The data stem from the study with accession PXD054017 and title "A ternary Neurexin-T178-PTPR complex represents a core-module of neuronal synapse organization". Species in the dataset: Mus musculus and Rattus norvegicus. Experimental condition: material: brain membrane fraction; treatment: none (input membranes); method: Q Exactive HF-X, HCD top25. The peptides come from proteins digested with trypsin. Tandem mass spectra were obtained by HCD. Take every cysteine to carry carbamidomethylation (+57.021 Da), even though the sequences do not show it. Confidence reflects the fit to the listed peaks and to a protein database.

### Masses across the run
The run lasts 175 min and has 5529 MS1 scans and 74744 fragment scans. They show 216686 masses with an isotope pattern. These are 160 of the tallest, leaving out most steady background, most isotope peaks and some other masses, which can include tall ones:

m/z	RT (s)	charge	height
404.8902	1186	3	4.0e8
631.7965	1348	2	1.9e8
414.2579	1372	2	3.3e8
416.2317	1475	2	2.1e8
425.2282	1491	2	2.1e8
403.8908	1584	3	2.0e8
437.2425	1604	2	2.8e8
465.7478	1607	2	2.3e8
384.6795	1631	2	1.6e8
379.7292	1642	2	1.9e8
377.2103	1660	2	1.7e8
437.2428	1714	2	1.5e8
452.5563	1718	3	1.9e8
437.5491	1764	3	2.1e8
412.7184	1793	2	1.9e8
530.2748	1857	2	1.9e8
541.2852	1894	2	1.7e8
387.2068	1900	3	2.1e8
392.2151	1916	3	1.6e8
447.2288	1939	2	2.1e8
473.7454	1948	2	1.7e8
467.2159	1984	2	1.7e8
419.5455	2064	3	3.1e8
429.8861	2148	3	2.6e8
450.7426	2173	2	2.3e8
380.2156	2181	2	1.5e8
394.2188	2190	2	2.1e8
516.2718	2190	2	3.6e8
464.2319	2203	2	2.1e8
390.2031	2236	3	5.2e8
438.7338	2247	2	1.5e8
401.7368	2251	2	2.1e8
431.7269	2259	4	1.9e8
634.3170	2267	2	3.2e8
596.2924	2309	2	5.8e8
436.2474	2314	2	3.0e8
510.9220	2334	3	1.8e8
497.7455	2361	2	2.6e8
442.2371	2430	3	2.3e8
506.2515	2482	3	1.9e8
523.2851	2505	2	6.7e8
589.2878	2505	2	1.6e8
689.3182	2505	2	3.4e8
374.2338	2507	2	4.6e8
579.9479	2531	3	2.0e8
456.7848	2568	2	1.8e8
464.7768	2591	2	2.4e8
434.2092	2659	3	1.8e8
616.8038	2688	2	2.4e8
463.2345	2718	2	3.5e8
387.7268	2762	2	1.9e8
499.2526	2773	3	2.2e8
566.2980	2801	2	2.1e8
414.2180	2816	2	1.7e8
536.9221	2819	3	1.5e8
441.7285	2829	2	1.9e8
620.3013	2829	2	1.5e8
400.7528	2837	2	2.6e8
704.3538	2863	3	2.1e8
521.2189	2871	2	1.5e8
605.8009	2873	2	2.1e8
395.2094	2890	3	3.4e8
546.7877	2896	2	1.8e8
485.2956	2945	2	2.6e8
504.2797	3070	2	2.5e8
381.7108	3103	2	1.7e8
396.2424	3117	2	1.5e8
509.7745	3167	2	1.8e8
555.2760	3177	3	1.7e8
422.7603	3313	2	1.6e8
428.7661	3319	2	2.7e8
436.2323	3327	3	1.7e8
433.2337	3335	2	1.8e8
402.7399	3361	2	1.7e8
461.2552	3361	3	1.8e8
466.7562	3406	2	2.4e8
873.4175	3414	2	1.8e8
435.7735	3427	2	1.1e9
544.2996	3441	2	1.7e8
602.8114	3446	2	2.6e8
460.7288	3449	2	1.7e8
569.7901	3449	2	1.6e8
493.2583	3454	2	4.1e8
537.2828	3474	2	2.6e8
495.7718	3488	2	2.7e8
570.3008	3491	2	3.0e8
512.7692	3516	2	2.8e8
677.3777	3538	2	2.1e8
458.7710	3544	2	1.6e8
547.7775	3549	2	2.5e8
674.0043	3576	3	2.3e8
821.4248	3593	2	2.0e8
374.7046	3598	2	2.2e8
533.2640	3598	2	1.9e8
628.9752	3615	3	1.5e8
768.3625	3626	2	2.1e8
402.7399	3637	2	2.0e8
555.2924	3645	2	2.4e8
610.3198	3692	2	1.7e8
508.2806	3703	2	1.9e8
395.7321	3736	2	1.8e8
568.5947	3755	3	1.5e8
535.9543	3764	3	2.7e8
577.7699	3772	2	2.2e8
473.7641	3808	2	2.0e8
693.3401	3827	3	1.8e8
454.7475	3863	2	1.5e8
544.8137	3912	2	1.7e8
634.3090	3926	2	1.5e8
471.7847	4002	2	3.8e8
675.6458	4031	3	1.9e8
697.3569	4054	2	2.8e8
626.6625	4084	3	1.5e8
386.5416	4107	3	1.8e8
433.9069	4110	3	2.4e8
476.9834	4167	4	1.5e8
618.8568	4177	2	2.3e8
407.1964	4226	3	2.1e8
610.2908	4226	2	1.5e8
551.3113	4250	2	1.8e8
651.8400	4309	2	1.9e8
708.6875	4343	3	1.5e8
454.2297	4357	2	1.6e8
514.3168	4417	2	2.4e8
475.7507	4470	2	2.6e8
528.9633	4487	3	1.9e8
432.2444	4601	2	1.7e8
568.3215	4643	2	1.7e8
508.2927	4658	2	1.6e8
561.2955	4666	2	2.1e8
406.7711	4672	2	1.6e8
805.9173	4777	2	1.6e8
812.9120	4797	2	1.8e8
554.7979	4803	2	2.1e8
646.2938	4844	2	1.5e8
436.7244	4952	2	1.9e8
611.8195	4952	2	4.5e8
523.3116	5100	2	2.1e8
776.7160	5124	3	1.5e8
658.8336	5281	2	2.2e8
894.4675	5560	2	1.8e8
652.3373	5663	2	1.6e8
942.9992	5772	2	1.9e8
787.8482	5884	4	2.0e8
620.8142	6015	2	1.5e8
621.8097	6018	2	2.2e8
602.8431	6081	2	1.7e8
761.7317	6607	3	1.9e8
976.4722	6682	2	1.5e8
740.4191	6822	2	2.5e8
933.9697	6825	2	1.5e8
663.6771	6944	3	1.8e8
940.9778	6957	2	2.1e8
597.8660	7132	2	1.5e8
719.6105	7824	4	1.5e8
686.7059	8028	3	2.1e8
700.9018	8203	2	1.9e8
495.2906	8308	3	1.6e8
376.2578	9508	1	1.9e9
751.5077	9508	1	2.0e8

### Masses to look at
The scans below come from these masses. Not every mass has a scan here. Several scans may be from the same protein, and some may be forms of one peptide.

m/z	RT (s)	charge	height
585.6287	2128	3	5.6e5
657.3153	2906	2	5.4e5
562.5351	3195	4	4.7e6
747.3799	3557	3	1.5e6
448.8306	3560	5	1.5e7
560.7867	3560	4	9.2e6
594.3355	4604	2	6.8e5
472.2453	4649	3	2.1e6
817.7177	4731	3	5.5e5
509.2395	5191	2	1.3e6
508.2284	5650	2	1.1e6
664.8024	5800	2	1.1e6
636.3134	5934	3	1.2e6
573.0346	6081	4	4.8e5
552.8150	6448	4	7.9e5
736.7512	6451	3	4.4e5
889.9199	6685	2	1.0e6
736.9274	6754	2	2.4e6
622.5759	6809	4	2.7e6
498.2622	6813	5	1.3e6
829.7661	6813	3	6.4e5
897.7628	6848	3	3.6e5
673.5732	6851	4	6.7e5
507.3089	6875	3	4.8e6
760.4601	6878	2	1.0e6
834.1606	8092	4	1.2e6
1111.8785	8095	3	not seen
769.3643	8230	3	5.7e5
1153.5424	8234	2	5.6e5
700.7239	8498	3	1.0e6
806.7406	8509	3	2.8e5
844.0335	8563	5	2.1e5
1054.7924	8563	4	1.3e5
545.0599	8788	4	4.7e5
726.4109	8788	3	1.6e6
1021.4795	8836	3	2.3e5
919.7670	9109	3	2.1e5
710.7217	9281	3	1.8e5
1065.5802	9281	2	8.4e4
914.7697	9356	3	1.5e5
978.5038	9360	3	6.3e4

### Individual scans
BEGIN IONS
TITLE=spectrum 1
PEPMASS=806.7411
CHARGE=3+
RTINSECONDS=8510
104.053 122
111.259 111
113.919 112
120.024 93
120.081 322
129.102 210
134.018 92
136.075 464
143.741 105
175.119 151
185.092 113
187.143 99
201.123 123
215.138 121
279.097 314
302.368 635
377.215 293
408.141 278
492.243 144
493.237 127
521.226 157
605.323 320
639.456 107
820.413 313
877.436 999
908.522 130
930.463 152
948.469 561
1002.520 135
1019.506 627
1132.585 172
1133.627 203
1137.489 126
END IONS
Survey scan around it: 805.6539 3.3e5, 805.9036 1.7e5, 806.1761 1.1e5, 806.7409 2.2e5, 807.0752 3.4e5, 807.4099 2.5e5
Peak identities:
* 175.12 = y1
* 377.22 = y3
* 492.24 = y4
* 605.32 = y5
* 820.41 = y7
* 877.44 = y8
* 948.47 = y9
* 1019.51 = y10
* 1132.59 = y11
* 279.10 = b2
* 408.14 = b3
* 521.23 = b4
* 930.46 = y9-H2O
* 187.14 = int LT-CO
* 201.12 = int SL
* 215.14 = int LT
* 136.08 = immonium Y
Top hit: YDELYSSLTTLLAAGSQLDTTR
Confidence: 99%
Other candidates: -

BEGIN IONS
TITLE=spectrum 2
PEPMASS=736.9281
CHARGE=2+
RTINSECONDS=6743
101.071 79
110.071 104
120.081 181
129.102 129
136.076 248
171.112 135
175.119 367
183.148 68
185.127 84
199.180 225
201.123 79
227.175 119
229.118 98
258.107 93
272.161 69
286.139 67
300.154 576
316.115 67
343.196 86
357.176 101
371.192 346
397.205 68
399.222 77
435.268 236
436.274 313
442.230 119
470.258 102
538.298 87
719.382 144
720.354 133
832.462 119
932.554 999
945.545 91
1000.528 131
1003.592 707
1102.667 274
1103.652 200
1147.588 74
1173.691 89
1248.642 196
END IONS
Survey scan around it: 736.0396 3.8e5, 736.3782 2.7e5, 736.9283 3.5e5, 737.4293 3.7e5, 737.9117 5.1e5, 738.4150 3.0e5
Peak identities:
* 175.12 = y1
* 538.30 = y4
* 932.55 = y8
* 1003.59 = y9
* 1102.67 = y10
* 1173.69 = y11
* 300.15 = b3
* 371.19 = b4
* 470.26 = b5
* 272.16 = a3
* 343.20 = a4
* 171.11 = int AV
* 185.13 = int LA
* 201.12 = int DL-CO
* 229.12 = int DL
* 399.22 = int DLAV
* 136.08 = immonium Y
* 1103.65 = y10 isotope
Top hit: ADLAVAPLAITYVR
Confidence: 90%
Other candidates: -

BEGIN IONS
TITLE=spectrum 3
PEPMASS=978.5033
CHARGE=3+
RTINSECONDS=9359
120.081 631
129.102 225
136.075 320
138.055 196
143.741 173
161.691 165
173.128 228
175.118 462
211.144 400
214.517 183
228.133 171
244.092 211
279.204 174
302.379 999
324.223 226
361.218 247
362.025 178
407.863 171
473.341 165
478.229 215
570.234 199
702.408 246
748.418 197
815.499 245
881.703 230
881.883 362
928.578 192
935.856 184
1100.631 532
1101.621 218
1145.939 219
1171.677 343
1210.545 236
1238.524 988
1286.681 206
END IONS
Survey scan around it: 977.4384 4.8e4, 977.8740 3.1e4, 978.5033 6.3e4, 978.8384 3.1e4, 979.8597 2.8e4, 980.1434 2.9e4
Peak identities:
* 175.12 = y1
* 361.22 = y3
* 702.41 = y6
* 815.50 = y7
* 928.58 = y8
* 1100.63 = y10
* 1171.68 = y11
* 570.23 = b9^2
* 1238.52 = b10
* 1210.55 = a10
* 211.14 = int PL
* 244.09 = int AGD
* 324.22 = int PLL
* 120.08 = immonium F
* 1101.62 = y10 isotope
Top hit: TRDFDCCLAVPLLAEAGDILELVVSR selected as M+1
Confidence: 90%
Other candidates: -

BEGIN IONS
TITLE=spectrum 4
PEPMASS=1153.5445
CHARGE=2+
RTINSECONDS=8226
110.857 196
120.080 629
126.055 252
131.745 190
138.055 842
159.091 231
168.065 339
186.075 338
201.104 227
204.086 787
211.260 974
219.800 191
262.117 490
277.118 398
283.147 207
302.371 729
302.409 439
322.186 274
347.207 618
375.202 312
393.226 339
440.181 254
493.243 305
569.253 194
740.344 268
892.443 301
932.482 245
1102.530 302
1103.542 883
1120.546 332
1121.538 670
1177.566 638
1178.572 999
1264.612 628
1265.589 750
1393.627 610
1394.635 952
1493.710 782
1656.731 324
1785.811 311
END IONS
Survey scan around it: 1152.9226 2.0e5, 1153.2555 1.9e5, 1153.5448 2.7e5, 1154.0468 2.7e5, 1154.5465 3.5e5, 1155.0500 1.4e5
Peak identities:
* 322.19 = y2
* 393.23 = y3
* 892.44 = y8
* 1120.55 = y10
* 1177.57 = y11
* 1264.61 = y12
* 1393.63 = y13
* 262.12 = b3
* 375.20 = b4
* 1102.53 = y10-H2O
* 1103.54 = y10-NH3
* 1265.59 = b12-H2O
* 347.21 = a4
* 440.18 = int FEY
* 120.08 = immonium F
* 1394.64 = y13 isotope
Top hit: FGGIFEYVESGPMGAEELAFR
Confidence: 90%
Other candidates: -

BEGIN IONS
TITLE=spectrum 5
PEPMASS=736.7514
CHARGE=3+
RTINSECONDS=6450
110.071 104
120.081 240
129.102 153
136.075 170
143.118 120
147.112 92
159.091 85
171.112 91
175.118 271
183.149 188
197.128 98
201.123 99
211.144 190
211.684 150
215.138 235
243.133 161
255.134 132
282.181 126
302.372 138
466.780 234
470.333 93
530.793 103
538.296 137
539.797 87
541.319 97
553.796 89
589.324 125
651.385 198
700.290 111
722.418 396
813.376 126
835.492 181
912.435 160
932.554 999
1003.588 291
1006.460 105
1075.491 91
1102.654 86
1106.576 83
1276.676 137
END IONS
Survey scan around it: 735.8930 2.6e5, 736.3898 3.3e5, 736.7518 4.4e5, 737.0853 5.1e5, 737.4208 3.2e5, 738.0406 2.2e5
Compared with scan 2, the neutral mass is about 735.39 Da heavier. Shared peaks include scan 2's y1, y4, y8, y9 and y10. Moved by the same mass: scan 2's b4 to 1106.58 (b10 here).
Peak identities:
* 175.12 = y1
* 538.30 = y4
* 651.39 = y5
* 722.42 = y6
* 835.49 = y7
* 932.55 = y8
* 466.78 = y8^2
* 1003.59 = y9
* 1102.65 = y10
* 243.13 = b2
* 1106.58 = b10
* 553.80 = b10^2
* 1276.68 = b12
* 215.14 = a2
* 143.12 = int AV-CO
* 171.11 = int AV
* 183.15 = int PL-CO
* 211.14 = int PL
* 282.18 = int APL
* 110.07 = immonium H
* 136.08 = immonium Y
Top hit: ELIDHKADLAVAPLAITYVR
Confidence: 90%
Other candidates: -
Further peaks fit a co-eluting peptide: LSPTYVLYMACR [z=2] - b2 201.12, y5 700.29, y6 813.38, y7 912.44, y8 1075.49

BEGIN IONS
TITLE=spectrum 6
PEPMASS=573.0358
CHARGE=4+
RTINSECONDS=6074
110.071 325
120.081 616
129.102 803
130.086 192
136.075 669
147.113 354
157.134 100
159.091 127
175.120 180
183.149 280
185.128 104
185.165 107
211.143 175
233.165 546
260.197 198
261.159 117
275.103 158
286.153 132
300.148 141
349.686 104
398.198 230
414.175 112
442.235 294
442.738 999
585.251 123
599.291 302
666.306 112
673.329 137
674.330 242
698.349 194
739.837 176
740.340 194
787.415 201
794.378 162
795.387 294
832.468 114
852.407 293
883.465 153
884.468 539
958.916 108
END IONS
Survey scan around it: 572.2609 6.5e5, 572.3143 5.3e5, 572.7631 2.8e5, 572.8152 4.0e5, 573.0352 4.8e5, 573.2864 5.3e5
Peak identities:
* 147.11 = y1
* 260.20 = y2
* 832.47 = y8
* 666.31 = y12^2
* 739.84 = y13^2
* 599.29 = b5
* 300.15 = b5^2
* 698.35 = b6
* 349.69 = b6^2
* 958.92 = b17^2
* 129.10 = y1-H2O
* 130.09 = y1-NH3
* 414.18 = int EFH
* 110.07 = immonium H
* 120.08 = immonium F
* 740.34 = y13^2 isotope
Top hit: GKEFHVIFDCSHEMAAGILK
Confidence: 90%
Other candidates: -

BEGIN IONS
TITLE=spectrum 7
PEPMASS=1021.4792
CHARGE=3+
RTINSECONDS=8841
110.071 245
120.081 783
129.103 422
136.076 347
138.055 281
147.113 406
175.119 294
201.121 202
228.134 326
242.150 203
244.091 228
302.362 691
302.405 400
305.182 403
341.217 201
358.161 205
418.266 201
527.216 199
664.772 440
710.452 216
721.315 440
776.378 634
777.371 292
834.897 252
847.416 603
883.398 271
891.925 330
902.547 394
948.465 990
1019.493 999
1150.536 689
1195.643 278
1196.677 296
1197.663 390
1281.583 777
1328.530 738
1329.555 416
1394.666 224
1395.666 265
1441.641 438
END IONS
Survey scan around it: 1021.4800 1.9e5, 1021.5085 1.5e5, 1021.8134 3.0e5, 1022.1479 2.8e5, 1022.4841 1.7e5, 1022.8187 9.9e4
Peak identities:
* 147.11 = y1
* 305.18 = y3
* 418.27 = y4
* 776.38 = y7
* 847.42 = y8
* 948.47 = y9
* 1019.49 = y10
* 1150.54 = y11
* 1281.58 = y12
* 1394.67 = y13
* 883.40 = b7
* 1328.53 = b12
* 664.77 = b12^2
* 1441.64 = b13
* 721.32 = b13^2
* 834.90 = b15^2
* 129.10 = y1-H2O
* 201.12 = y2-NH3
* 228.13 = int VQ
* 242.15 = int QI
* 244.09 = int NE
* 341.22 = int LVQ
* 358.16 = int EDL
* 120.08 = immonium F
* 777.37 = y7 isotope
* 1329.56 = b12 isotope
* 1395.67 = y13 isotope
Top hit: KAMEEFFSDGGELVQIMMATANEDLSAK
Confidence: 90%
Other candidates: -

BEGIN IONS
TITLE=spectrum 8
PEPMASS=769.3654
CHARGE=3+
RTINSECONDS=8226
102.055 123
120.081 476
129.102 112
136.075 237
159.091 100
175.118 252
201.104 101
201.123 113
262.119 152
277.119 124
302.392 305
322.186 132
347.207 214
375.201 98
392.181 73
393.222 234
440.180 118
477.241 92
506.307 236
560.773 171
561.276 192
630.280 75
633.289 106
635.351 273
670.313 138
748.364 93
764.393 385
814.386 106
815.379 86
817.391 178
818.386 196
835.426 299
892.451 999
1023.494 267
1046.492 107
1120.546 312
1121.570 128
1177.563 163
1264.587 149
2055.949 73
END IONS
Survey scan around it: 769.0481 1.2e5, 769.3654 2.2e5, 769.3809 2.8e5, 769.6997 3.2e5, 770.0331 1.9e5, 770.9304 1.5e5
Same neutral mass as scan 4, at another charge and at about the same time. Recurring here: scan 4's b3, b4, y2, y3, y8, y10, y11 and y12.
Peak identities:
* 175.12 = y1
* 322.19 = y2
* 393.22 = y3
* 506.31 = y4
* 635.35 = y5
* 764.39 = y6
* 835.43 = y7
* 892.45 = y8
* 1023.49 = y9
* 1120.55 = y10
* 560.77 = y10^2
* 1177.56 = y11
* 1264.59 = y12
* 262.12 = b3
* 375.20 = b4
* 814.39 = b7
* 347.21 = a4
* 277.12 = int FE
* 392.18 = int EYV
* 440.18 = int FEY
* 102.06 = immonium E
* 120.08 = immonium F
* 136.08 = immonium Y
* 561.28 = y10^2 isotope
* 815.38 = b7 isotope
Top hit: FGGIFEYVESGPMGAEELAFR
Confidence: 99%
Other candidates: -

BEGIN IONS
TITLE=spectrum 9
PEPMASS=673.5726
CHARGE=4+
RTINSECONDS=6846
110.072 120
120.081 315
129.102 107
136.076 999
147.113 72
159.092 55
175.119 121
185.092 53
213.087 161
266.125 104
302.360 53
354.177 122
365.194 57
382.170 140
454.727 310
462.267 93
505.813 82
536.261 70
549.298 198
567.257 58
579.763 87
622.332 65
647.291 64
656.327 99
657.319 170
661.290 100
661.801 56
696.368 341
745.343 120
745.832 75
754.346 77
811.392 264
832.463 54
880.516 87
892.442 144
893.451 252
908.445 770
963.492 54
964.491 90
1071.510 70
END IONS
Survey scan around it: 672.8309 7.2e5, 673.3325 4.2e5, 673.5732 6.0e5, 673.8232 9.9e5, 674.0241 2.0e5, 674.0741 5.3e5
Peak identities:
* 175.12 = y1
* 462.27 = y4
* 549.30 = y5
* 696.37 = y6
* 811.39 = y7
* 908.45 = y8
* 454.73 = y8^2
* 1071.51 = y9
* 536.26 = y9^2
* 266.13 = b2
* 365.19 = b3
* 567.26 = b5
* 579.76 = b10^2
* 661.29 = b11^2
* 754.35 = b13^2
* 745.34 = b13-H2O^2
* 745.83 = b13-NH3^2
* 185.09 = int PD-CO
* 213.09 = int PD
* 110.07 = immonium H
* 120.08 = immonium F
* 136.08 = immonium Y
* 661.80 = b11^2 isotope
Top hit: HQVSDNKDSFYVSLYPDFSSLSR
Confidence: 99%
Other candidates: -

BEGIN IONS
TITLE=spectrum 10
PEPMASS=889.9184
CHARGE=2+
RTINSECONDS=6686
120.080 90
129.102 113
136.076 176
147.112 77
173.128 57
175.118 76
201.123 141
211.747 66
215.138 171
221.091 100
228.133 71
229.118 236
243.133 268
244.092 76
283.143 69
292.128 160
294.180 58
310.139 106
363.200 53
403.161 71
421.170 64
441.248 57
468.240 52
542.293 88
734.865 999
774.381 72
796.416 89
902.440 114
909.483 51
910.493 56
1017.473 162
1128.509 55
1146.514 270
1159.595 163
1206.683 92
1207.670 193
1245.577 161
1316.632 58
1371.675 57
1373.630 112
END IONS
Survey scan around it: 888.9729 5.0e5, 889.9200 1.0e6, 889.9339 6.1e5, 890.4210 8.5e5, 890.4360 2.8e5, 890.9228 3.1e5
Peak identities:
* 147.11 = y1
* 294.18 = y2
* 441.25 = y3
* 542.29 = y4
* 774.38 = y6
* 902.44 = y8
* 1017.47 = y9
* 1146.51 = y10
* 1245.58 = y11
* 1373.63 = y13
* 243.13 = b2
* 129.10 = y1-H2O
* 1128.51 = y10-H2O
* 215.14 = a2
* 228.13 = int GAV
* 244.09 = int DGA
* 292.13 = int YGA
* 421.17 = int EYGA
* 120.08 = immonium F
* 136.08 = immonium Y
Top hit: IEYGAVEDGATMTFFK
Confidence: 99%
Other candidates: -

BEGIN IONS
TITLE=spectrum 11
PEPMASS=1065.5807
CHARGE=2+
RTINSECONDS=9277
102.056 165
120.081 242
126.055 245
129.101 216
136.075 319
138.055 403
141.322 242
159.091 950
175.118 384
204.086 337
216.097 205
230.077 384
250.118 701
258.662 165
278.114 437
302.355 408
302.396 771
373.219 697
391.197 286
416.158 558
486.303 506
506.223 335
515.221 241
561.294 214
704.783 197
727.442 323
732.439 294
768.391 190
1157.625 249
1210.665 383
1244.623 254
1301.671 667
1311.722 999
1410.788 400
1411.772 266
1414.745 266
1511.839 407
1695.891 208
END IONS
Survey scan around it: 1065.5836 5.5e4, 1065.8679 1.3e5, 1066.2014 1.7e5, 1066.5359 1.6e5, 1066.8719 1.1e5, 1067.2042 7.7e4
Peak identities:
* 175.12 = y1
* 732.44 = y6
* 1210.67 = y10
* 1311.72 = y11
* 1410.79 = y12
* 1511.84 = y13
* 278.11 = b2
* 391.20 = b3
* 506.22 = b4
* 250.12 = a2
* 136.08 = immonium Y
* 1411.77 = y12 isotope
Top hit: NYLDLTVTYTTLMILLSR
Confidence: 99%
Other candidates: -

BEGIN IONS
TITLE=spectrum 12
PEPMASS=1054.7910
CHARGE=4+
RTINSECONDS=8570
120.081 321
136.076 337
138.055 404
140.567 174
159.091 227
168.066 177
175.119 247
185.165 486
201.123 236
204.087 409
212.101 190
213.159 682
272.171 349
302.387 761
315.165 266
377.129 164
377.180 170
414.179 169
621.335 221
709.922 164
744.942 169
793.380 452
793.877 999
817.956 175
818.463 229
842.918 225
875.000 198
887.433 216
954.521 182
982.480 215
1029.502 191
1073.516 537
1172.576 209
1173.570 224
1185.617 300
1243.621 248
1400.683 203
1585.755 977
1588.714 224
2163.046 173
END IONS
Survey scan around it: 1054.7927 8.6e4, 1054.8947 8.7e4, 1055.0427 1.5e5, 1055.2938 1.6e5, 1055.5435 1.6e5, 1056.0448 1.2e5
Peak identities:
* 175.12 = y1
* 272.17 = y2
* 621.34 = y5
* 887.43 = y7
* 1073.52 = y8
* 1172.58 = y9
* 1243.62 = y10
* 1585.76 = y13
* 793.38 = y13^2
* 842.92 = y14^2
* 213.16 = b2
* 709.92 = b13^2
* 817.96 = b15^2
* 954.52 = b17^2
* 1029.50 = y17-NH3^2
* 185.17 = a2
* 201.12 = int VT
* 212.10 = int PN
* 315.17 = int VTN
* 377.18 = int NYV
* 414.18 = int PNMA
* 120.08 = immonium F
* 136.08 = immonium Y
* 159.09 = immonium W
* 818.46 = b15^2 isotope
* 1173.57 = y9 isotope
Top hit: LVVTNLDKLHTALSELCFSINYVPNMAVWEHTFTPR
Confidence: 90%
Other candidates: -

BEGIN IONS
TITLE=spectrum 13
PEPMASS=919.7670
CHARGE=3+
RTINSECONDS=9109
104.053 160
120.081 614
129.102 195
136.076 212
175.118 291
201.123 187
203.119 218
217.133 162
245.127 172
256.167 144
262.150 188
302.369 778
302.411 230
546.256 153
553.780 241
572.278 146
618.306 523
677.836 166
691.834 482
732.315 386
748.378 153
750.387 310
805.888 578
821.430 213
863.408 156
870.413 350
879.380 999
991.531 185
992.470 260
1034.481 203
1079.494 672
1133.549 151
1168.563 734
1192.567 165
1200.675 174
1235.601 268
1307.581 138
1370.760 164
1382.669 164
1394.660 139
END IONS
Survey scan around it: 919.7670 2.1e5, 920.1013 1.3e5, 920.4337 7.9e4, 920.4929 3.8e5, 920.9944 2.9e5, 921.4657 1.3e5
Peak identities:
* 175.12 = y1
* 262.15 = y2
* 572.28 = y4
* 732.32 = y5
* 879.38 = y6
* 992.47 = y7
* 1079.49 = y8
* 1192.57 = y9
* 1307.58 = y10
* 1394.66 = y11
* 546.26 = b5
* 1034.48 = b9
* 1133.55 = b10
* 245.13 = y2-NH3
* 203.12 = a2
* 201.12 = int SL
* 104.05 = immonium M
* 120.08 = immonium F
* 136.08 = immonium Y
Top hit: MVDSLVEM[Oxidation]LVETSDLSIFCFYSR
Confidence: 95%
Other candidates: -

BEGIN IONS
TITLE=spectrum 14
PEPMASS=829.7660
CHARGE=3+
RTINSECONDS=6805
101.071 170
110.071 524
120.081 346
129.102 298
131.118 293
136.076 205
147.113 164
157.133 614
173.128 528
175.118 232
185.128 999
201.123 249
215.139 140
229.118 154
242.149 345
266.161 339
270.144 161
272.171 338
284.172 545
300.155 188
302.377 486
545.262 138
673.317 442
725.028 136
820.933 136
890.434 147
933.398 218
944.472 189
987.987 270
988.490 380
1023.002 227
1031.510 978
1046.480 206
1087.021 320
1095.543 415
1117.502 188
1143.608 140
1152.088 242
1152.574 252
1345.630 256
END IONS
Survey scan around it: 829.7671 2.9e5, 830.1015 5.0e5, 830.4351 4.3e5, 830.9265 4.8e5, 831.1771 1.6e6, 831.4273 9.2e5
Peak identities:
* 147.11 = y1
* 284.17 = y2
* 820.93 = y13^2
* 944.47 = y15^2
* 987.99 = y16^2
* 1031.51 = y17^2
* 1095.54 = y18^2
* 1152.09 = y19^2
* 185.13 = b2
* 129.10 = y1-H2O
* 266.16 = y2-H2O
* 1023.00 = y17-NH3^2
* 1087.02 = y18-NH3^2
* 157.13 = a2
* 173.13 = int LS-CO
* 201.12 = int LS
* 229.12 = int EV
* 242.15 = int LQ
* 101.07 = immonium Q
* 110.07 = immonium H
* 120.08 = immonium F
* 988.49 = y16^2 isotope
* 1152.57 = y19^2 isotope
Top hit: LALQSSSCLSLFRDEVFHIHK
Confidence: 90%
Other candidates: -

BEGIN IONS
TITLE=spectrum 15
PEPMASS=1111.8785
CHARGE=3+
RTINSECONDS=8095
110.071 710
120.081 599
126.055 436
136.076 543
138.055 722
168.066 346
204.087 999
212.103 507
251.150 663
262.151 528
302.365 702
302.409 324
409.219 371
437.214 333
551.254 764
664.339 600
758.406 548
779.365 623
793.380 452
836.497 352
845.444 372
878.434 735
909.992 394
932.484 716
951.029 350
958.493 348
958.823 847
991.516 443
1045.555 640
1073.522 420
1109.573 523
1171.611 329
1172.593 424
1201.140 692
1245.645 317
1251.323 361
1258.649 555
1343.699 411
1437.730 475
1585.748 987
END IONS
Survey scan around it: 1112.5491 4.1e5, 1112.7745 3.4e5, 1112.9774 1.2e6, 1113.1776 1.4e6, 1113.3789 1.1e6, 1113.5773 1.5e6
Against scan 12, this peptide measures about 882.52 Da lighter. The peaks in common include that scan's y8, y13 and y13^2.
Peak identities:
* 758.41 = y6
* 1073.52 = y8
* 1585.75 = y13
* 793.38 = y13^2
* 251.15 = b2
* 1172.59 = b10
* 110.07 = immonium H
* 120.08 = immonium F
* 136.08 = immonium Y
Top hit: LHTALSELCFSINYVPNMAVWEHTFTPR
Confidence: 60%
Other candidates: other (prob. 40%)

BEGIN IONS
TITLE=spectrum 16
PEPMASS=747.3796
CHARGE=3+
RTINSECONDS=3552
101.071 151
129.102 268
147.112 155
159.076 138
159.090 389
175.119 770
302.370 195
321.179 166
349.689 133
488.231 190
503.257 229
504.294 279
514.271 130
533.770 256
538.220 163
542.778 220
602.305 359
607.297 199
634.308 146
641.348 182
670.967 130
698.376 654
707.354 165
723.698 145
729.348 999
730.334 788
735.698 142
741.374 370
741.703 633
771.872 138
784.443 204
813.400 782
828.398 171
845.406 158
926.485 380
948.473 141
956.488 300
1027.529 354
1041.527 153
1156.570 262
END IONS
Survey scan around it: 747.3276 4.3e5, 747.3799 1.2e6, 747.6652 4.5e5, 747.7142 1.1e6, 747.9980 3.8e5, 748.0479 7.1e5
Peak identities:
* 175.12 = y1
* 504.29 = y4
* 641.35 = y5
* 321.18 = y5^2
* 698.38 = y6
* 349.69 = y6^2
* 813.40 = y7
* 926.49 = y8
* 1027.53 = y9
* 514.27 = y9^2
* 1156.57 = y10
* 948.47 = y16^2
* 1041.53 = y17^2
* 723.70 = y18^3
* 159.08 = b2
* 602.31 = b5
* 828.40 = b7
* 956.49 = b8
* 542.78 = b9^2
* 607.30 = b10^2
* 771.87 = b13^2
* 634.31 = y11-NH3^2
* 533.77 = b9-H2O^2
* 741.37 = prec-H2O^3
* 741.70 = prec-NH3^3
* 101.07 = immonium Q
* 159.09 = immonium W
Top hit: ASWTRPEKQETLDGHMVVR
Confidence: 99%
Other candidates: -

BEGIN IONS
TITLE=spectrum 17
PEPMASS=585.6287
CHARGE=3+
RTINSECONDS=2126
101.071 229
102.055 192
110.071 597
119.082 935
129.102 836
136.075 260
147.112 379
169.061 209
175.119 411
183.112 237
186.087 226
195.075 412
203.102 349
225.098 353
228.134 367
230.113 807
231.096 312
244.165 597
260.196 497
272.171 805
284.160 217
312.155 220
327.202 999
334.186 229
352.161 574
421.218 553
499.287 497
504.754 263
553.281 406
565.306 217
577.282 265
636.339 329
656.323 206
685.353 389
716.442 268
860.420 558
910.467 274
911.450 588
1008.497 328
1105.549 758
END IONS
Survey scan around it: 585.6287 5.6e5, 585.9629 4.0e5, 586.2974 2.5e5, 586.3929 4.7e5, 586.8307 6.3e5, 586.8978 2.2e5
Peak identities:
* 147.11 = y1
* 244.17 = y2
* 499.29 = y5
* 685.35 = y7
* 911.45 = y9
* 1008.50 = y10
* 504.75 = y10^2
* 1105.55 = y11
* 553.28 = y11^2
* 230.11 = b2
* 129.10 = y1-H2O
* 656.32 = y13-H2O^2
* 334.19 = int PVH
* 421.22 = int PVHS
* 101.07 = immonium Q
* 102.06 = immonium E
* 110.07 = immonium H
Top hit: TQPVHSPPPQ[Deamidated]GEPSAPK
Confidence: 95%
Other candidates: -

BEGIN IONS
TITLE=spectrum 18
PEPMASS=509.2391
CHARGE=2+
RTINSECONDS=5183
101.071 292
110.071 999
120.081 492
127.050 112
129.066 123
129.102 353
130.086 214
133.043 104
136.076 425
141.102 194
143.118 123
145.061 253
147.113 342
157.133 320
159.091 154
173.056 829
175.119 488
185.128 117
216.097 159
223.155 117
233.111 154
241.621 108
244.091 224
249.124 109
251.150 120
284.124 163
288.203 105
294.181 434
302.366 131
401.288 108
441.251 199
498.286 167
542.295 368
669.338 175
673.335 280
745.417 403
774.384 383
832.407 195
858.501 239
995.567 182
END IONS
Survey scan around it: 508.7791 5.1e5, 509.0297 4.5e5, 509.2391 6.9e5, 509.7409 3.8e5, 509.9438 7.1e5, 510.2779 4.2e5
Compared with scan 10, the neutral mass is about 761.36 Da lighter. The peaks in common include that scan's y1, y2, y3, y4 and y6.
Peak identities:
* 147.11 = y1
* 294.18 = y2
* 441.25 = y3
* 542.30 = y4
* 673.34 = y5
* 774.38 = y6
* 173.06 = b2
* 244.09 = b3
* 129.10 = y1-H2O
* 130.09 = y1-NH3
* 145.06 = a2
* 216.10 = a3
* 120.08 = immonium F
Top hit: DGATMTFFK
Confidence: 99%
Other candidates: -

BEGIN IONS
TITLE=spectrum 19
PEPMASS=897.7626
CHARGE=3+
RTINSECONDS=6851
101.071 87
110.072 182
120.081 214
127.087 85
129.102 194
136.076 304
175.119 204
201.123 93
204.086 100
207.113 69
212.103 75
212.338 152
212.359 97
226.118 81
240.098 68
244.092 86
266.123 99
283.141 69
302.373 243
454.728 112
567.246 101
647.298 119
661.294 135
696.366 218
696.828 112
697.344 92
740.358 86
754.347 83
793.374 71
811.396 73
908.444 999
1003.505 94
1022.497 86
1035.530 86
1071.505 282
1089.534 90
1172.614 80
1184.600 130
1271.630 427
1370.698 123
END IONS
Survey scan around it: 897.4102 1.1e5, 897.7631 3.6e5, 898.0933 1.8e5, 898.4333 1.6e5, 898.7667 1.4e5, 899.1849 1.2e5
The same neutral mass as scan 9, at another charge and at about the same time. The peaks in common include that scan's b11^2, b13^2, y1, y6, y7, y8, y8^2 and y9.
Peak identities:
* 175.12 = y1
* 696.37 = y6
* 811.40 = y7
* 908.44 = y8
* 454.73 = y8^2
* 1071.51 = y9
* 1184.60 = y10
* 1271.63 = y11
* 1370.70 = y12
* 266.12 = b2
* 567.25 = b5
* 661.29 = b11^2
* 754.35 = b13^2
* 793.37 = y7-H2O
* 201.12 = int SL
* 647.30 = int PDFSSL
* 101.07 = immonium Q
* 110.07 = immonium H
* 120.08 = immonium F
* 136.08 = immonium Y
Top hit: HQVSDNKDSFYVSLYPDFSSLSR
Confidence: 90%
Other candidates: -

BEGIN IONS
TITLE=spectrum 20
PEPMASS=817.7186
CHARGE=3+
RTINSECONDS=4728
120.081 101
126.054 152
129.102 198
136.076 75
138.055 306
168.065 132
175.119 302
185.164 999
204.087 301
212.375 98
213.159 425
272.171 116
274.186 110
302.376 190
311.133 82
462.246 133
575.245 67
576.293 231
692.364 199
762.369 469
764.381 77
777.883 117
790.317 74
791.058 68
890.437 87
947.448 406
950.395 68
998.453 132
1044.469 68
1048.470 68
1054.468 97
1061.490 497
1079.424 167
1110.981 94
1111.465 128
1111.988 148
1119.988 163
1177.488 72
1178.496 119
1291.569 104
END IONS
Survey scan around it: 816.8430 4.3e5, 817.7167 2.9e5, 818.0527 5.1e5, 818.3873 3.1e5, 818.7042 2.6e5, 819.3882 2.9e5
Peak identities:
* 175.12 = y1
* 274.19 = y2
* 462.25 = y4
* 576.29 = y5
* 762.37 = y6
* 890.44 = y7
* 947.45 = y8
* 1119.99 = y20^2
* 213.16 = b2
* 1291.57 = b12
* 1110.98 = y20-H2O^2
* 1111.47 = y20-NH3^2
* 185.16 = a2
* 136.08 = immonium Y
Top hit: LVEDGKYGAQDDVNGQWNGMVR
Confidence: 90%
Other candidates: -

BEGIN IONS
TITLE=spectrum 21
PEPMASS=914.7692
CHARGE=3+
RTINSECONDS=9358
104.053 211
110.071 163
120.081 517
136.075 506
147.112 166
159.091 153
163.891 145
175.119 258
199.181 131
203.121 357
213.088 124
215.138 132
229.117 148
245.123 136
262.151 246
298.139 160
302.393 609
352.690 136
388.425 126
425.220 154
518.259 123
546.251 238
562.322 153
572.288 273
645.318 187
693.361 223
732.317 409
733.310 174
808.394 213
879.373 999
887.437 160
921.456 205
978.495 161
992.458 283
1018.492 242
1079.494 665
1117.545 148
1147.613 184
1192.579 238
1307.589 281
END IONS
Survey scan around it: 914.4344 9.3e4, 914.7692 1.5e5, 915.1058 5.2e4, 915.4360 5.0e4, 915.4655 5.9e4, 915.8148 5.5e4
Peak identities:
* 175.12 = y1
* 262.15 = y2
* 425.22 = y3
* 572.29 = y4
* 732.32 = y5
* 879.37 = y6
* 992.46 = y7
* 1079.49 = y8
* 1192.58 = y9
* 1307.59 = y10
* 546.25 = b5
* 645.32 = b6
* 1018.49 = b9
* 1117.55 = b10
* 245.12 = y2-NH3
* 203.12 = a2
* 518.26 = a5
* 229.12 = int VE
* 104.05 = immonium M
* 120.08 = immonium F
* 136.08 = immonium Y
* 733.31 = y5 isotope
Top hit: MVDSLVEMLVETSDLSIFCFYSR selected as M+1
Confidence: 99%
Other candidates: -

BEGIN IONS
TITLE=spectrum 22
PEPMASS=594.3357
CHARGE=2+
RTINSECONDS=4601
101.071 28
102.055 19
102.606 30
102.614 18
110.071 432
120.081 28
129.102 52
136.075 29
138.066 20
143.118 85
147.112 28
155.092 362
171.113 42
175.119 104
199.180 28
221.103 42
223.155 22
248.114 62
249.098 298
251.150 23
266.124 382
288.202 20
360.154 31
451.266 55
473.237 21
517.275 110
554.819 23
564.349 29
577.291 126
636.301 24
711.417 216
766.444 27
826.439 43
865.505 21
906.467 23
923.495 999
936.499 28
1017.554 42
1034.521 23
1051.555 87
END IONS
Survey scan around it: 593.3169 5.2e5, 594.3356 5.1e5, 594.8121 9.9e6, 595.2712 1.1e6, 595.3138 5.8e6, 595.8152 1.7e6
Peak identities:
* 147.11 = y1
* 1017.55 = y9
* 171.11 = b2
* 129.10 = y1-H2O
* 143.12 = a2
Top hit: AVSNINTLLDK
Confidence: 55%
Other candidates: other (prob. 45%)
Further peaks fit a co-eluting peptide: HQPDFIYLR [z=2] - y1 175.12, b2 266.12, y2 288.20, y3 451.27, y4 564.35, y5 711.42, y6 826.44, y7 923.50, y8 1051.56

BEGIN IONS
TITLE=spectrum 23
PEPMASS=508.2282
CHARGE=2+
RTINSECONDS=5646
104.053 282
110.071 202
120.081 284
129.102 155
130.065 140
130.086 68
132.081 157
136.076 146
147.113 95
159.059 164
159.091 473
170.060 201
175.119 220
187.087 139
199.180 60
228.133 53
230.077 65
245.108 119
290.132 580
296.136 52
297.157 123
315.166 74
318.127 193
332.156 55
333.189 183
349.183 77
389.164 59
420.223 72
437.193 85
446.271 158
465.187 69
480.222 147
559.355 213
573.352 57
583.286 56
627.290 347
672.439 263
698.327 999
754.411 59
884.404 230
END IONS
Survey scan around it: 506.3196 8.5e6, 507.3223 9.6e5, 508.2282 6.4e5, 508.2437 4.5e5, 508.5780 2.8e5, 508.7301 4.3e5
Peak identities:
* 175.12 = y1
* 349.18 = y3
* 480.22 = y4
* 627.29 = y5
* 698.33 = y6
* 884.40 = y7
* 318.13 = b2
* 389.16 = b3
* 332.16 = y3-NH3
* 290.13 = a2
* 104.05 = immonium M
* 120.08 = immonium F
* 159.09 = immonium W
Top hit: MWAFMSSR
Confidence: 99%
Other candidates: -

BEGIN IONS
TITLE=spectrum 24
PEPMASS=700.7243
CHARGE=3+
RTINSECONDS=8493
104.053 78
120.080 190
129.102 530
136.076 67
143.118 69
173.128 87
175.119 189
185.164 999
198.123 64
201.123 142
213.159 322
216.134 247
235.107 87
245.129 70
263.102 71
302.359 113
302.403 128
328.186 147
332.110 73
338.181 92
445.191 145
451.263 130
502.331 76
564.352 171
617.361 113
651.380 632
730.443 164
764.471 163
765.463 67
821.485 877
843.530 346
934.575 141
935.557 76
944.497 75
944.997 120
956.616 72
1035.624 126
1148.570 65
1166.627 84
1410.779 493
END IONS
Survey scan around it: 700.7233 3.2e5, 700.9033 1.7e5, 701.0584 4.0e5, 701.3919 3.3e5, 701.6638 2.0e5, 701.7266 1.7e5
Peak identities:
* 175.12 = y1
* 338.18 = y2
* 451.26 = y3
* 564.35 = y4
* 651.38 = y5
* 764.47 = y6
* 821.49 = y7
* 934.58 = y8
* 1035.62 = y9
* 1410.78 = y12
* 944.50 = y16^2
* 213.16 = b2
* 328.19 = b3
* 1148.57 = b10-H2O
* 185.16 = a2
* 198.12 = int SK-H2O
* 216.13 = int SK
* 235.11 = int FS
* 245.13 = int PF
* 263.10 = int DF
* 104.05 = immonium M
* 120.08 = immonium F
* 136.08 = immonium Y
* 765.46 = y6 isotope
* 945.00 = y16^2 isotope
Top hit: VIDFSKPFMTLGISILYR
Confidence: 99%
Other candidates: -
Further peaks fit a co-eluting peptide: LSDEILIDILTR [z=2] - b2 201.12, b4 445.19, y4 502.33, y5 617.36, y6 730.44, y7 843.53, y8 956.62

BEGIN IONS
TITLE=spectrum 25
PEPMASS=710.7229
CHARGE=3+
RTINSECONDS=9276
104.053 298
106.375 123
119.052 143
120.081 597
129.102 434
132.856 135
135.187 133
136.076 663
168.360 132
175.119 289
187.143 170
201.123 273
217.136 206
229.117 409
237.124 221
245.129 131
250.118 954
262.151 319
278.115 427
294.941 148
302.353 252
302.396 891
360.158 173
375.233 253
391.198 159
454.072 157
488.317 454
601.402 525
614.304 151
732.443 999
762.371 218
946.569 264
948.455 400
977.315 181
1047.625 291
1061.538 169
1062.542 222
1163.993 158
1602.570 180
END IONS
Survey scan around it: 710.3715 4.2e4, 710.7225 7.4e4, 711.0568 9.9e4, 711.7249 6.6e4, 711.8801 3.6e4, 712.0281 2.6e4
The same neutral mass as scan 11, in a different charge state and at about the same time. Shared peaks include scan 11's b2, b3, y1 and y6.
Peak identities:
* 175.12 = y1
* 262.15 = y2
* 375.23 = y3
* 488.32 = y4
* 601.40 = y5
* 732.44 = y6
* 946.57 = y8
* 1047.63 = y9
* 278.12 = b2
* 391.20 = b3
* 245.13 = y2-NH3
* 250.12 = a2
* 201.12 = int TV
* 229.12 = int LD
* 104.05 = immonium M
* 136.08 = immonium Y
Top hit: NYLDLTVTYTTLMILLSR
Confidence: 99%
Other candidates: -

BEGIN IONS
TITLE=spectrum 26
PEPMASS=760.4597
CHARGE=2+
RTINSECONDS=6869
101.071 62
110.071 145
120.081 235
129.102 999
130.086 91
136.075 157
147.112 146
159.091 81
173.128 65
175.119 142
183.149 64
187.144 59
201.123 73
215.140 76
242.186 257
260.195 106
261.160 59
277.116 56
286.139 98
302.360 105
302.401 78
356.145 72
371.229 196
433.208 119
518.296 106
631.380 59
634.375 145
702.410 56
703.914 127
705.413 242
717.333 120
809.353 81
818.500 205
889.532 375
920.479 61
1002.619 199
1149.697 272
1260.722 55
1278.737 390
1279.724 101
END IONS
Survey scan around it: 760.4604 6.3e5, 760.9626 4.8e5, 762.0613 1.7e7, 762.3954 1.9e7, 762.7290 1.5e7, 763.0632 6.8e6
Peak identities:
* 147.11 = y1
* 260.20 = y2
* 634.38 = y6
* 705.41 = y7
* 818.50 = y8
* 889.53 = y9
* 1002.62 = y10
* 1149.70 = y11
* 1278.74 = y12
* 703.91 = y13^2
* 242.19 = b2
* 371.23 = b3
* 518.30 = b4
* 631.38 = b5
* 702.41 = b6
* 1260.72 = b12
* 129.10 = y1-H2O
* 130.09 = y1-NH3
* 173.13 = int SL-CO
* 201.12 = int SL
* 261.16 = int FL
* 277.12 = int EF
* 120.08 = immonium F
* 1279.72 = y12 isotope
Top hit: LKEFLALASSSLLK
Confidence: 99%
Other candidates: -

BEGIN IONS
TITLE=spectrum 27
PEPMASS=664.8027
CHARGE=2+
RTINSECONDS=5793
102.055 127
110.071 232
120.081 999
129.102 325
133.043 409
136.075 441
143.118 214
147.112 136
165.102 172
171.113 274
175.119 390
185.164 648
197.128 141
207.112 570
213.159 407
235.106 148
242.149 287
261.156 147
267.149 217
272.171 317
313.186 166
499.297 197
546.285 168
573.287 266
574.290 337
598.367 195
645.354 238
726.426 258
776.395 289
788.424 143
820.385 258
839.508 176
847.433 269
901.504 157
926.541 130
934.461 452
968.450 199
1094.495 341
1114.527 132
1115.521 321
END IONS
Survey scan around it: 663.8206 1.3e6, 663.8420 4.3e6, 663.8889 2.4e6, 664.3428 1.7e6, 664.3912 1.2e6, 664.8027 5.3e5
Peak identities:
* 175.12 = y1
* 546.29 = y4
* 645.35 = y5
* 776.40 = y6
* 847.43 = y7
* 934.46 = y8
* 1094.50 = y9
* 235.11 = b2
* 207.11 = a2
* 102.06 = immonium E
* 120.08 = immonium F
* 133.04 = immonium C(cam)
Top hit: SFCSAMVEELR
Confidence: 99%
Other candidates: -

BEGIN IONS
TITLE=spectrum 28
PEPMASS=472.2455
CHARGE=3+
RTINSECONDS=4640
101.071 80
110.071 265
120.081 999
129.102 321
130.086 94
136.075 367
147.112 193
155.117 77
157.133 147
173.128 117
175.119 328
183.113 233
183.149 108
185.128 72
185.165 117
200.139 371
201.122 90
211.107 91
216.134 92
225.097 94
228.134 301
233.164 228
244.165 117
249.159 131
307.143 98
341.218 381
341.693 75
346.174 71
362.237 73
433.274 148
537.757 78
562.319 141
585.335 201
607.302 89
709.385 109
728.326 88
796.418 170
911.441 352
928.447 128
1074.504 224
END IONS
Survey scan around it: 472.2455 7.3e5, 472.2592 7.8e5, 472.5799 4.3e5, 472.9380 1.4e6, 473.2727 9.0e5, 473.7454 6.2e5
Peak identities:
* 147.11 = y1
* 362.24 = y3
* 433.27 = y4
* 562.32 = y5
* 709.39 = y6
* 796.42 = y7
* 911.44 = y8
* 1074.50 = y9
* 537.76 = y9^2
* 228.13 = b2
* 341.22 = b3
* 129.10 = y1-H2O
* 130.09 = y1-NH3
* 211.11 = b2-NH3
* 200.14 = a2
* 216.13 = int SK
* 120.08 = immonium F
* 136.08 = immonium Y
Top hit: INLYDSFEASKK
Confidence: 99%
Other candidates: -

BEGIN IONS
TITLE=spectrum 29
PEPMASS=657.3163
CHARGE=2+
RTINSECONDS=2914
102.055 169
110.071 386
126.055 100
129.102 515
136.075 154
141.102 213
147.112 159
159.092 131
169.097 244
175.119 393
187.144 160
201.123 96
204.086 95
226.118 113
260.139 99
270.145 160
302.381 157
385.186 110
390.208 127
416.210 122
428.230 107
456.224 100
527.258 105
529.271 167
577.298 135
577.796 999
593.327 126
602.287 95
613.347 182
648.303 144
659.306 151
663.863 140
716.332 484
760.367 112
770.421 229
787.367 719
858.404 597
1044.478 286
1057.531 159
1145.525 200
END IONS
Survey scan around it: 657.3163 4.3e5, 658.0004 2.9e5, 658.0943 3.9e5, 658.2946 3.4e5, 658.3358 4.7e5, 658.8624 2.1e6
Peak identities:
* 175.12 = y1
* 390.21 = y3
* 602.29 = y5
* 659.31 = y6
* 716.33 = y7
* 787.37 = y8
* 858.40 = y9
* 1044.48 = y10
* 1145.53 = y11
* 169.10 = b2
* 270.15 = b3
* 456.22 = b4
* 527.26 = b5
* 385.19 = y8-H2O^2
* 141.10 = a2
* 428.23 = a4
* 648.30 = prec-H2O^2
* 159.09 = immonium W
Top hit: APTWAAGGPDQSR
Confidence: 99%
Other candidates: -

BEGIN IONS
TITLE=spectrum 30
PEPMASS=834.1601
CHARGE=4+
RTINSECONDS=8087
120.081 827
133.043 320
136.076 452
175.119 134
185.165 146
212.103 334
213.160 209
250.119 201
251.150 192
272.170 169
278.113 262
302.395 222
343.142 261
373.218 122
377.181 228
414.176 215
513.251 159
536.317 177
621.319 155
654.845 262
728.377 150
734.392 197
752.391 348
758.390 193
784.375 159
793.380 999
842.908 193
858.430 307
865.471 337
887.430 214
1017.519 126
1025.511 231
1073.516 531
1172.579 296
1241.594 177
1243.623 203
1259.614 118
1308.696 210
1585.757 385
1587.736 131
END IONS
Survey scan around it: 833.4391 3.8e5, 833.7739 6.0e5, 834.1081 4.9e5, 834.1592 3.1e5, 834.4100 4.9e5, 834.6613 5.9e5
Relative to scan 12, this peptide measures about 882.52 Da lighter. Recurring here: that scan's y1, y2, y7, y8, y10, y13, y13^2 and y14^2. Shifted by that mass, divided by the ion's charge: that scan's b17^2 to 513.25 (b9^2 here).
Peak identities:
* 175.12 = y1
* 272.17 = y2
* 373.22 = y3
* 758.39 = y6
* 887.43 = y7
* 1073.52 = y8
* 1243.62 = y10
* 1585.76 = y13
* 793.38 = y13^2
* 842.91 = y14^2
* 251.15 = b2
* 536.32 = b5
* 752.39 = b7
* 865.47 = b8
* 1025.51 = b9
* 513.25 = b9^2
* 1172.58 = b10
* 1259.61 = b11
* 784.38 = y13-H2O^2
* 734.39 = b7-H2O
* 1241.59 = b11-H2O
* 212.10 = int PN
* 250.12 = int NY-CO
* 278.11 = int NY
* 343.14 = int PNM
* 377.18 = int NYV
* 414.18 = int PNMA
* 120.08 = immonium F
* 133.04 = immonium C(cam)
* 136.08 = immonium Y
Top hit: LHTALSELCFSINYVPNMAVWEHTFTPR
Confidence: 99%
Other candidates: -

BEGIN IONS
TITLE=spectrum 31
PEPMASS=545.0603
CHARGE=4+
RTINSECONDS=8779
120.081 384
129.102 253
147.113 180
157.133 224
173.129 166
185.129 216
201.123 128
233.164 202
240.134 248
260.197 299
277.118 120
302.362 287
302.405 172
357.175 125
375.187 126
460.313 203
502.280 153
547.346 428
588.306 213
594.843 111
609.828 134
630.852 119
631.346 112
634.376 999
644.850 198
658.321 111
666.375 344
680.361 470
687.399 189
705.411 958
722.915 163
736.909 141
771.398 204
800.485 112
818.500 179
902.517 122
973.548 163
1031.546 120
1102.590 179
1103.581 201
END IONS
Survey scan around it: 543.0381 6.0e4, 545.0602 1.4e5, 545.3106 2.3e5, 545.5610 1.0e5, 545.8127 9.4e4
Compared with scan 26, the neutral mass is about 657.31 Da heavier. Recurring here: scan 26's y1, y2, y6, y7 and y8.
Peak identities:
* 147.11 = y1
* 260.20 = y2
* 460.31 = y4
* 547.35 = y5
* 634.38 = y6
* 705.41 = y7
* 818.50 = y8
* 658.32 = b6
* 771.40 = b7
* 588.31 = b10^2
* 644.85 = b11^2
* 680.36 = b12^2
* 736.91 = b13^2
* 129.10 = y1-H2O
* 687.40 = y7-H2O
* 800.49 = y8-H2O
* 240.13 = b3-H2O
* 157.13 = int LA-CO
* 173.13 = int SI-CO
* 185.13 = int LA
* 201.12 = int SI
* 277.12 = int EF
* 375.19 = int SSSL
* 120.08 = immonium F
Top hit: GSIEDRLKEFLALASSSLLK
Confidence: 99%
Other candidates: -

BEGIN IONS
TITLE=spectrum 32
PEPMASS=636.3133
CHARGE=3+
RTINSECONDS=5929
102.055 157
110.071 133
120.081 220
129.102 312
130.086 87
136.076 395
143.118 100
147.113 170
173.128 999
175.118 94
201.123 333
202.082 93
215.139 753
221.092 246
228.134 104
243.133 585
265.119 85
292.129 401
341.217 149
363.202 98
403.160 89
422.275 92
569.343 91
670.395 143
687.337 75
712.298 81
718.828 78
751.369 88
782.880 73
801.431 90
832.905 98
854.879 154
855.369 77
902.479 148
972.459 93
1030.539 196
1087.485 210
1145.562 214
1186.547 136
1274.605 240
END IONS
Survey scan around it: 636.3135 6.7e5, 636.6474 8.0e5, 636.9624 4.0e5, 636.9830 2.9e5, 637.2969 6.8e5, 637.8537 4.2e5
Against scan 10, the neutral mass is about 128.10 Da heavier. Recurring here: that scan's b2 and y1. Shifted by that mass: scan 10's y2 to 422.28 (y3 here), y3 to 569.34 (y4 here), y4 to 670.40 (y5 here), y6 to 902.48 (y7 here), y8 to 1030.54 (y9 here).
Peak identities:
* 147.11 = y1
* 422.28 = y3
* 569.34 = y4
* 670.40 = y5
* 801.43 = y6
* 902.48 = y7
* 1030.54 = y9
* 1145.56 = y10
* 1274.61 = y11
* 687.34 = y12^2
* 751.37 = y14^2
* 832.91 = y15^2
* 243.13 = b2
* 129.10 = y1-H2O
* 130.09 = y1-NH3
* 215.14 = a2
* 221.09 = int YG
* 228.13 = int GAV
* 292.13 = int YGA
* 102.06 = immonium E
* 120.08 = immonium F
* 136.08 = immonium Y
Top hit: IEYGAVEDGATMTFFKK
Confidence: 99%
Other candidates: -
Further peaks fit a co-eluting peptide: SLSGGASYVDFLCHMHK [z=3] - b2 201.12, y5 712.30, y7 972.46, y8 1087.49, y9 1186.55

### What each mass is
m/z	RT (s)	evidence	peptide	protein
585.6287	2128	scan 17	TQPVHSPPPQ[Deamidated]GEPSAPK	Ncam1
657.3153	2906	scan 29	APTWAAGGPDQSR	Grip2
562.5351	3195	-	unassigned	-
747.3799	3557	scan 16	ASWTRPEKQETLDGHMVVR	Ncam1
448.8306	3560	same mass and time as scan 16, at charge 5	ASWTRPEKQETLDGHMVVR	Ncam1
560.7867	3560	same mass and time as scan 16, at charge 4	ASWTRPEKQETLDGHMVVR	Ncam1
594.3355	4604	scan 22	AVSNINTLLDK (uncertain)	Ubr4, if the peptide is right
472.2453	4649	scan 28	INLYDSFEASKK	Grik2
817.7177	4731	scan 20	LVEDGKYGAQDDVNGQWNGMVR	Grik2
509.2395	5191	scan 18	DGATMTFFK	Grik2 (or a close relative)
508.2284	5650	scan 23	MWAFMSSR	Grik2 (or a close relative)
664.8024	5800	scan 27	SFCSAMVEELR	Grik2
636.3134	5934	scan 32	IEYGAVEDGATMTFFKK	Grik2
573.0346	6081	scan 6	GKEFHVIFDCSHEMAAGILK	Grik2
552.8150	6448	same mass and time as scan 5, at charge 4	ELIDHKADLAVAPLAITYVR	Grik2
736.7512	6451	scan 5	ELIDHKADLAVAPLAITYVR	Grik2
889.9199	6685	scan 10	IEYGAVEDGATMTFFK	Grik2
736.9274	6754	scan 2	ADLAVAPLAITYVR	Grik2
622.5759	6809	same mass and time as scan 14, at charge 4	LALQSSSCLSLFRDEVFHIHK	Nckap1
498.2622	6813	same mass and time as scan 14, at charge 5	LALQSSSCLSLFRDEVFHIHK	Nckap1
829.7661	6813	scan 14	LALQSSSCLSLFRDEVFHIHK	Nckap1
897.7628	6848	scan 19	HQVSDNKDSFYVSLYPDFSSLSR	Grik2
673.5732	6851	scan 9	HQVSDNKDSFYVSLYPDFSSLSR	Grik2
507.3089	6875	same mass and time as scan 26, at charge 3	LKEFLALASSSLLK	Nckap1
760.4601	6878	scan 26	LKEFLALASSSLLK	Nckap1
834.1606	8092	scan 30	LHTALSELCFSINYVPNMAVWEHTFTPR	Nckap1
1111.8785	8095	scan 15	LHTALSELCFSINYVPNMAVWEHTFTPR (uncertain)	Nckap1, if the peptide is right
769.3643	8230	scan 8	FGGIFEYVESGPMGAEELAFR	Grik2
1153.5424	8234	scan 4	FGGIFEYVESGPMGAEELAFR	Grik2
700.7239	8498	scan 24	VIDFSKPFMTLGISILYR	Grik2 (or a close relative)
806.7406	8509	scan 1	YDELYSSLTTLLAAGSQLDTTR	Ubr4
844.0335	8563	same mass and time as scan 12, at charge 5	LVVTNLDKLHTALSELCFSINYVPNMAVWEHTFTPR	Nckap1
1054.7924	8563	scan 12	LVVTNLDKLHTALSELCFSINYVPNMAVWEHTFTPR	Nckap1
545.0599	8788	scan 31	GSIEDRLKEFLALASSSLLK	Nckap1
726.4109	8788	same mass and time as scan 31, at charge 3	GSIEDRLKEFLALASSSLLK	Nckap1
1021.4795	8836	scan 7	KAMEEFFSDGGELVQIMMATANEDLSAK	Ubr4
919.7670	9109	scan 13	MVDSLVEM[Oxidation]LVETSDLSIFCFYSR	Nckap1
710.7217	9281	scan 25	NYLDLTVTYTTLMILLSR	Nckap1
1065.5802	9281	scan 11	NYLDLTVTYTTLMILLSR	Nckap1
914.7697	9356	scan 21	MVDSLVEMLVETSDLSIFCFYSR selected as M+1	Nckap1
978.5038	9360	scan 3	TRDFDCCLAVPLLAEAGDILELVVSR selected as M+1	Grip2

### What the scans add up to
- Scans 1 and 7: 2 peptides of E3 ubiquitin-protein ligase UBR4 (Ubr4, A2AN08). These scans cover residues 963-984 and 1394-1421 of its 5180 residues. Scan 22 may belong here too.
- Scans 2, 4, 5, 6, 8, 9, 10, 18, 19, 20, 23, 24, 27, 28 and 32: 13 peptides of Glutamate receptor ionotropic, kainate 2 (Grik2, P39087). These scans cover residues 38-58, 83-94, 136-158, 221-240, 482-523, 526-543, 680-696, 705-712 and 856-866 of its 908 residues. 3 of the peptides could also come from a close relative.
- Scans 3 and 29: 2 peptides of Glutamate receptor interacting protein 2 (Grip2, G3XA20). These scans cover residues 377-389 and 996-1021 of its 1042 residues.
- Scans 11, 12, 13, 14, 21, 25, 26, 30 and 31: 7 peptides of Nck-associated protein 1 (Nckap1, P28660). These scans cover residues 132-149, 285-305, 525-547, 670-705 and 1049-1068 of its 1128 residues. Scan 15 may belong here too.
- Scans 16 and 17: 2 peptides of Neural cell adhesion molecule 1 (Ncam1, A0A0A6YY91). These scans cover residues 313-331 and 564-580 of its 1089 residues.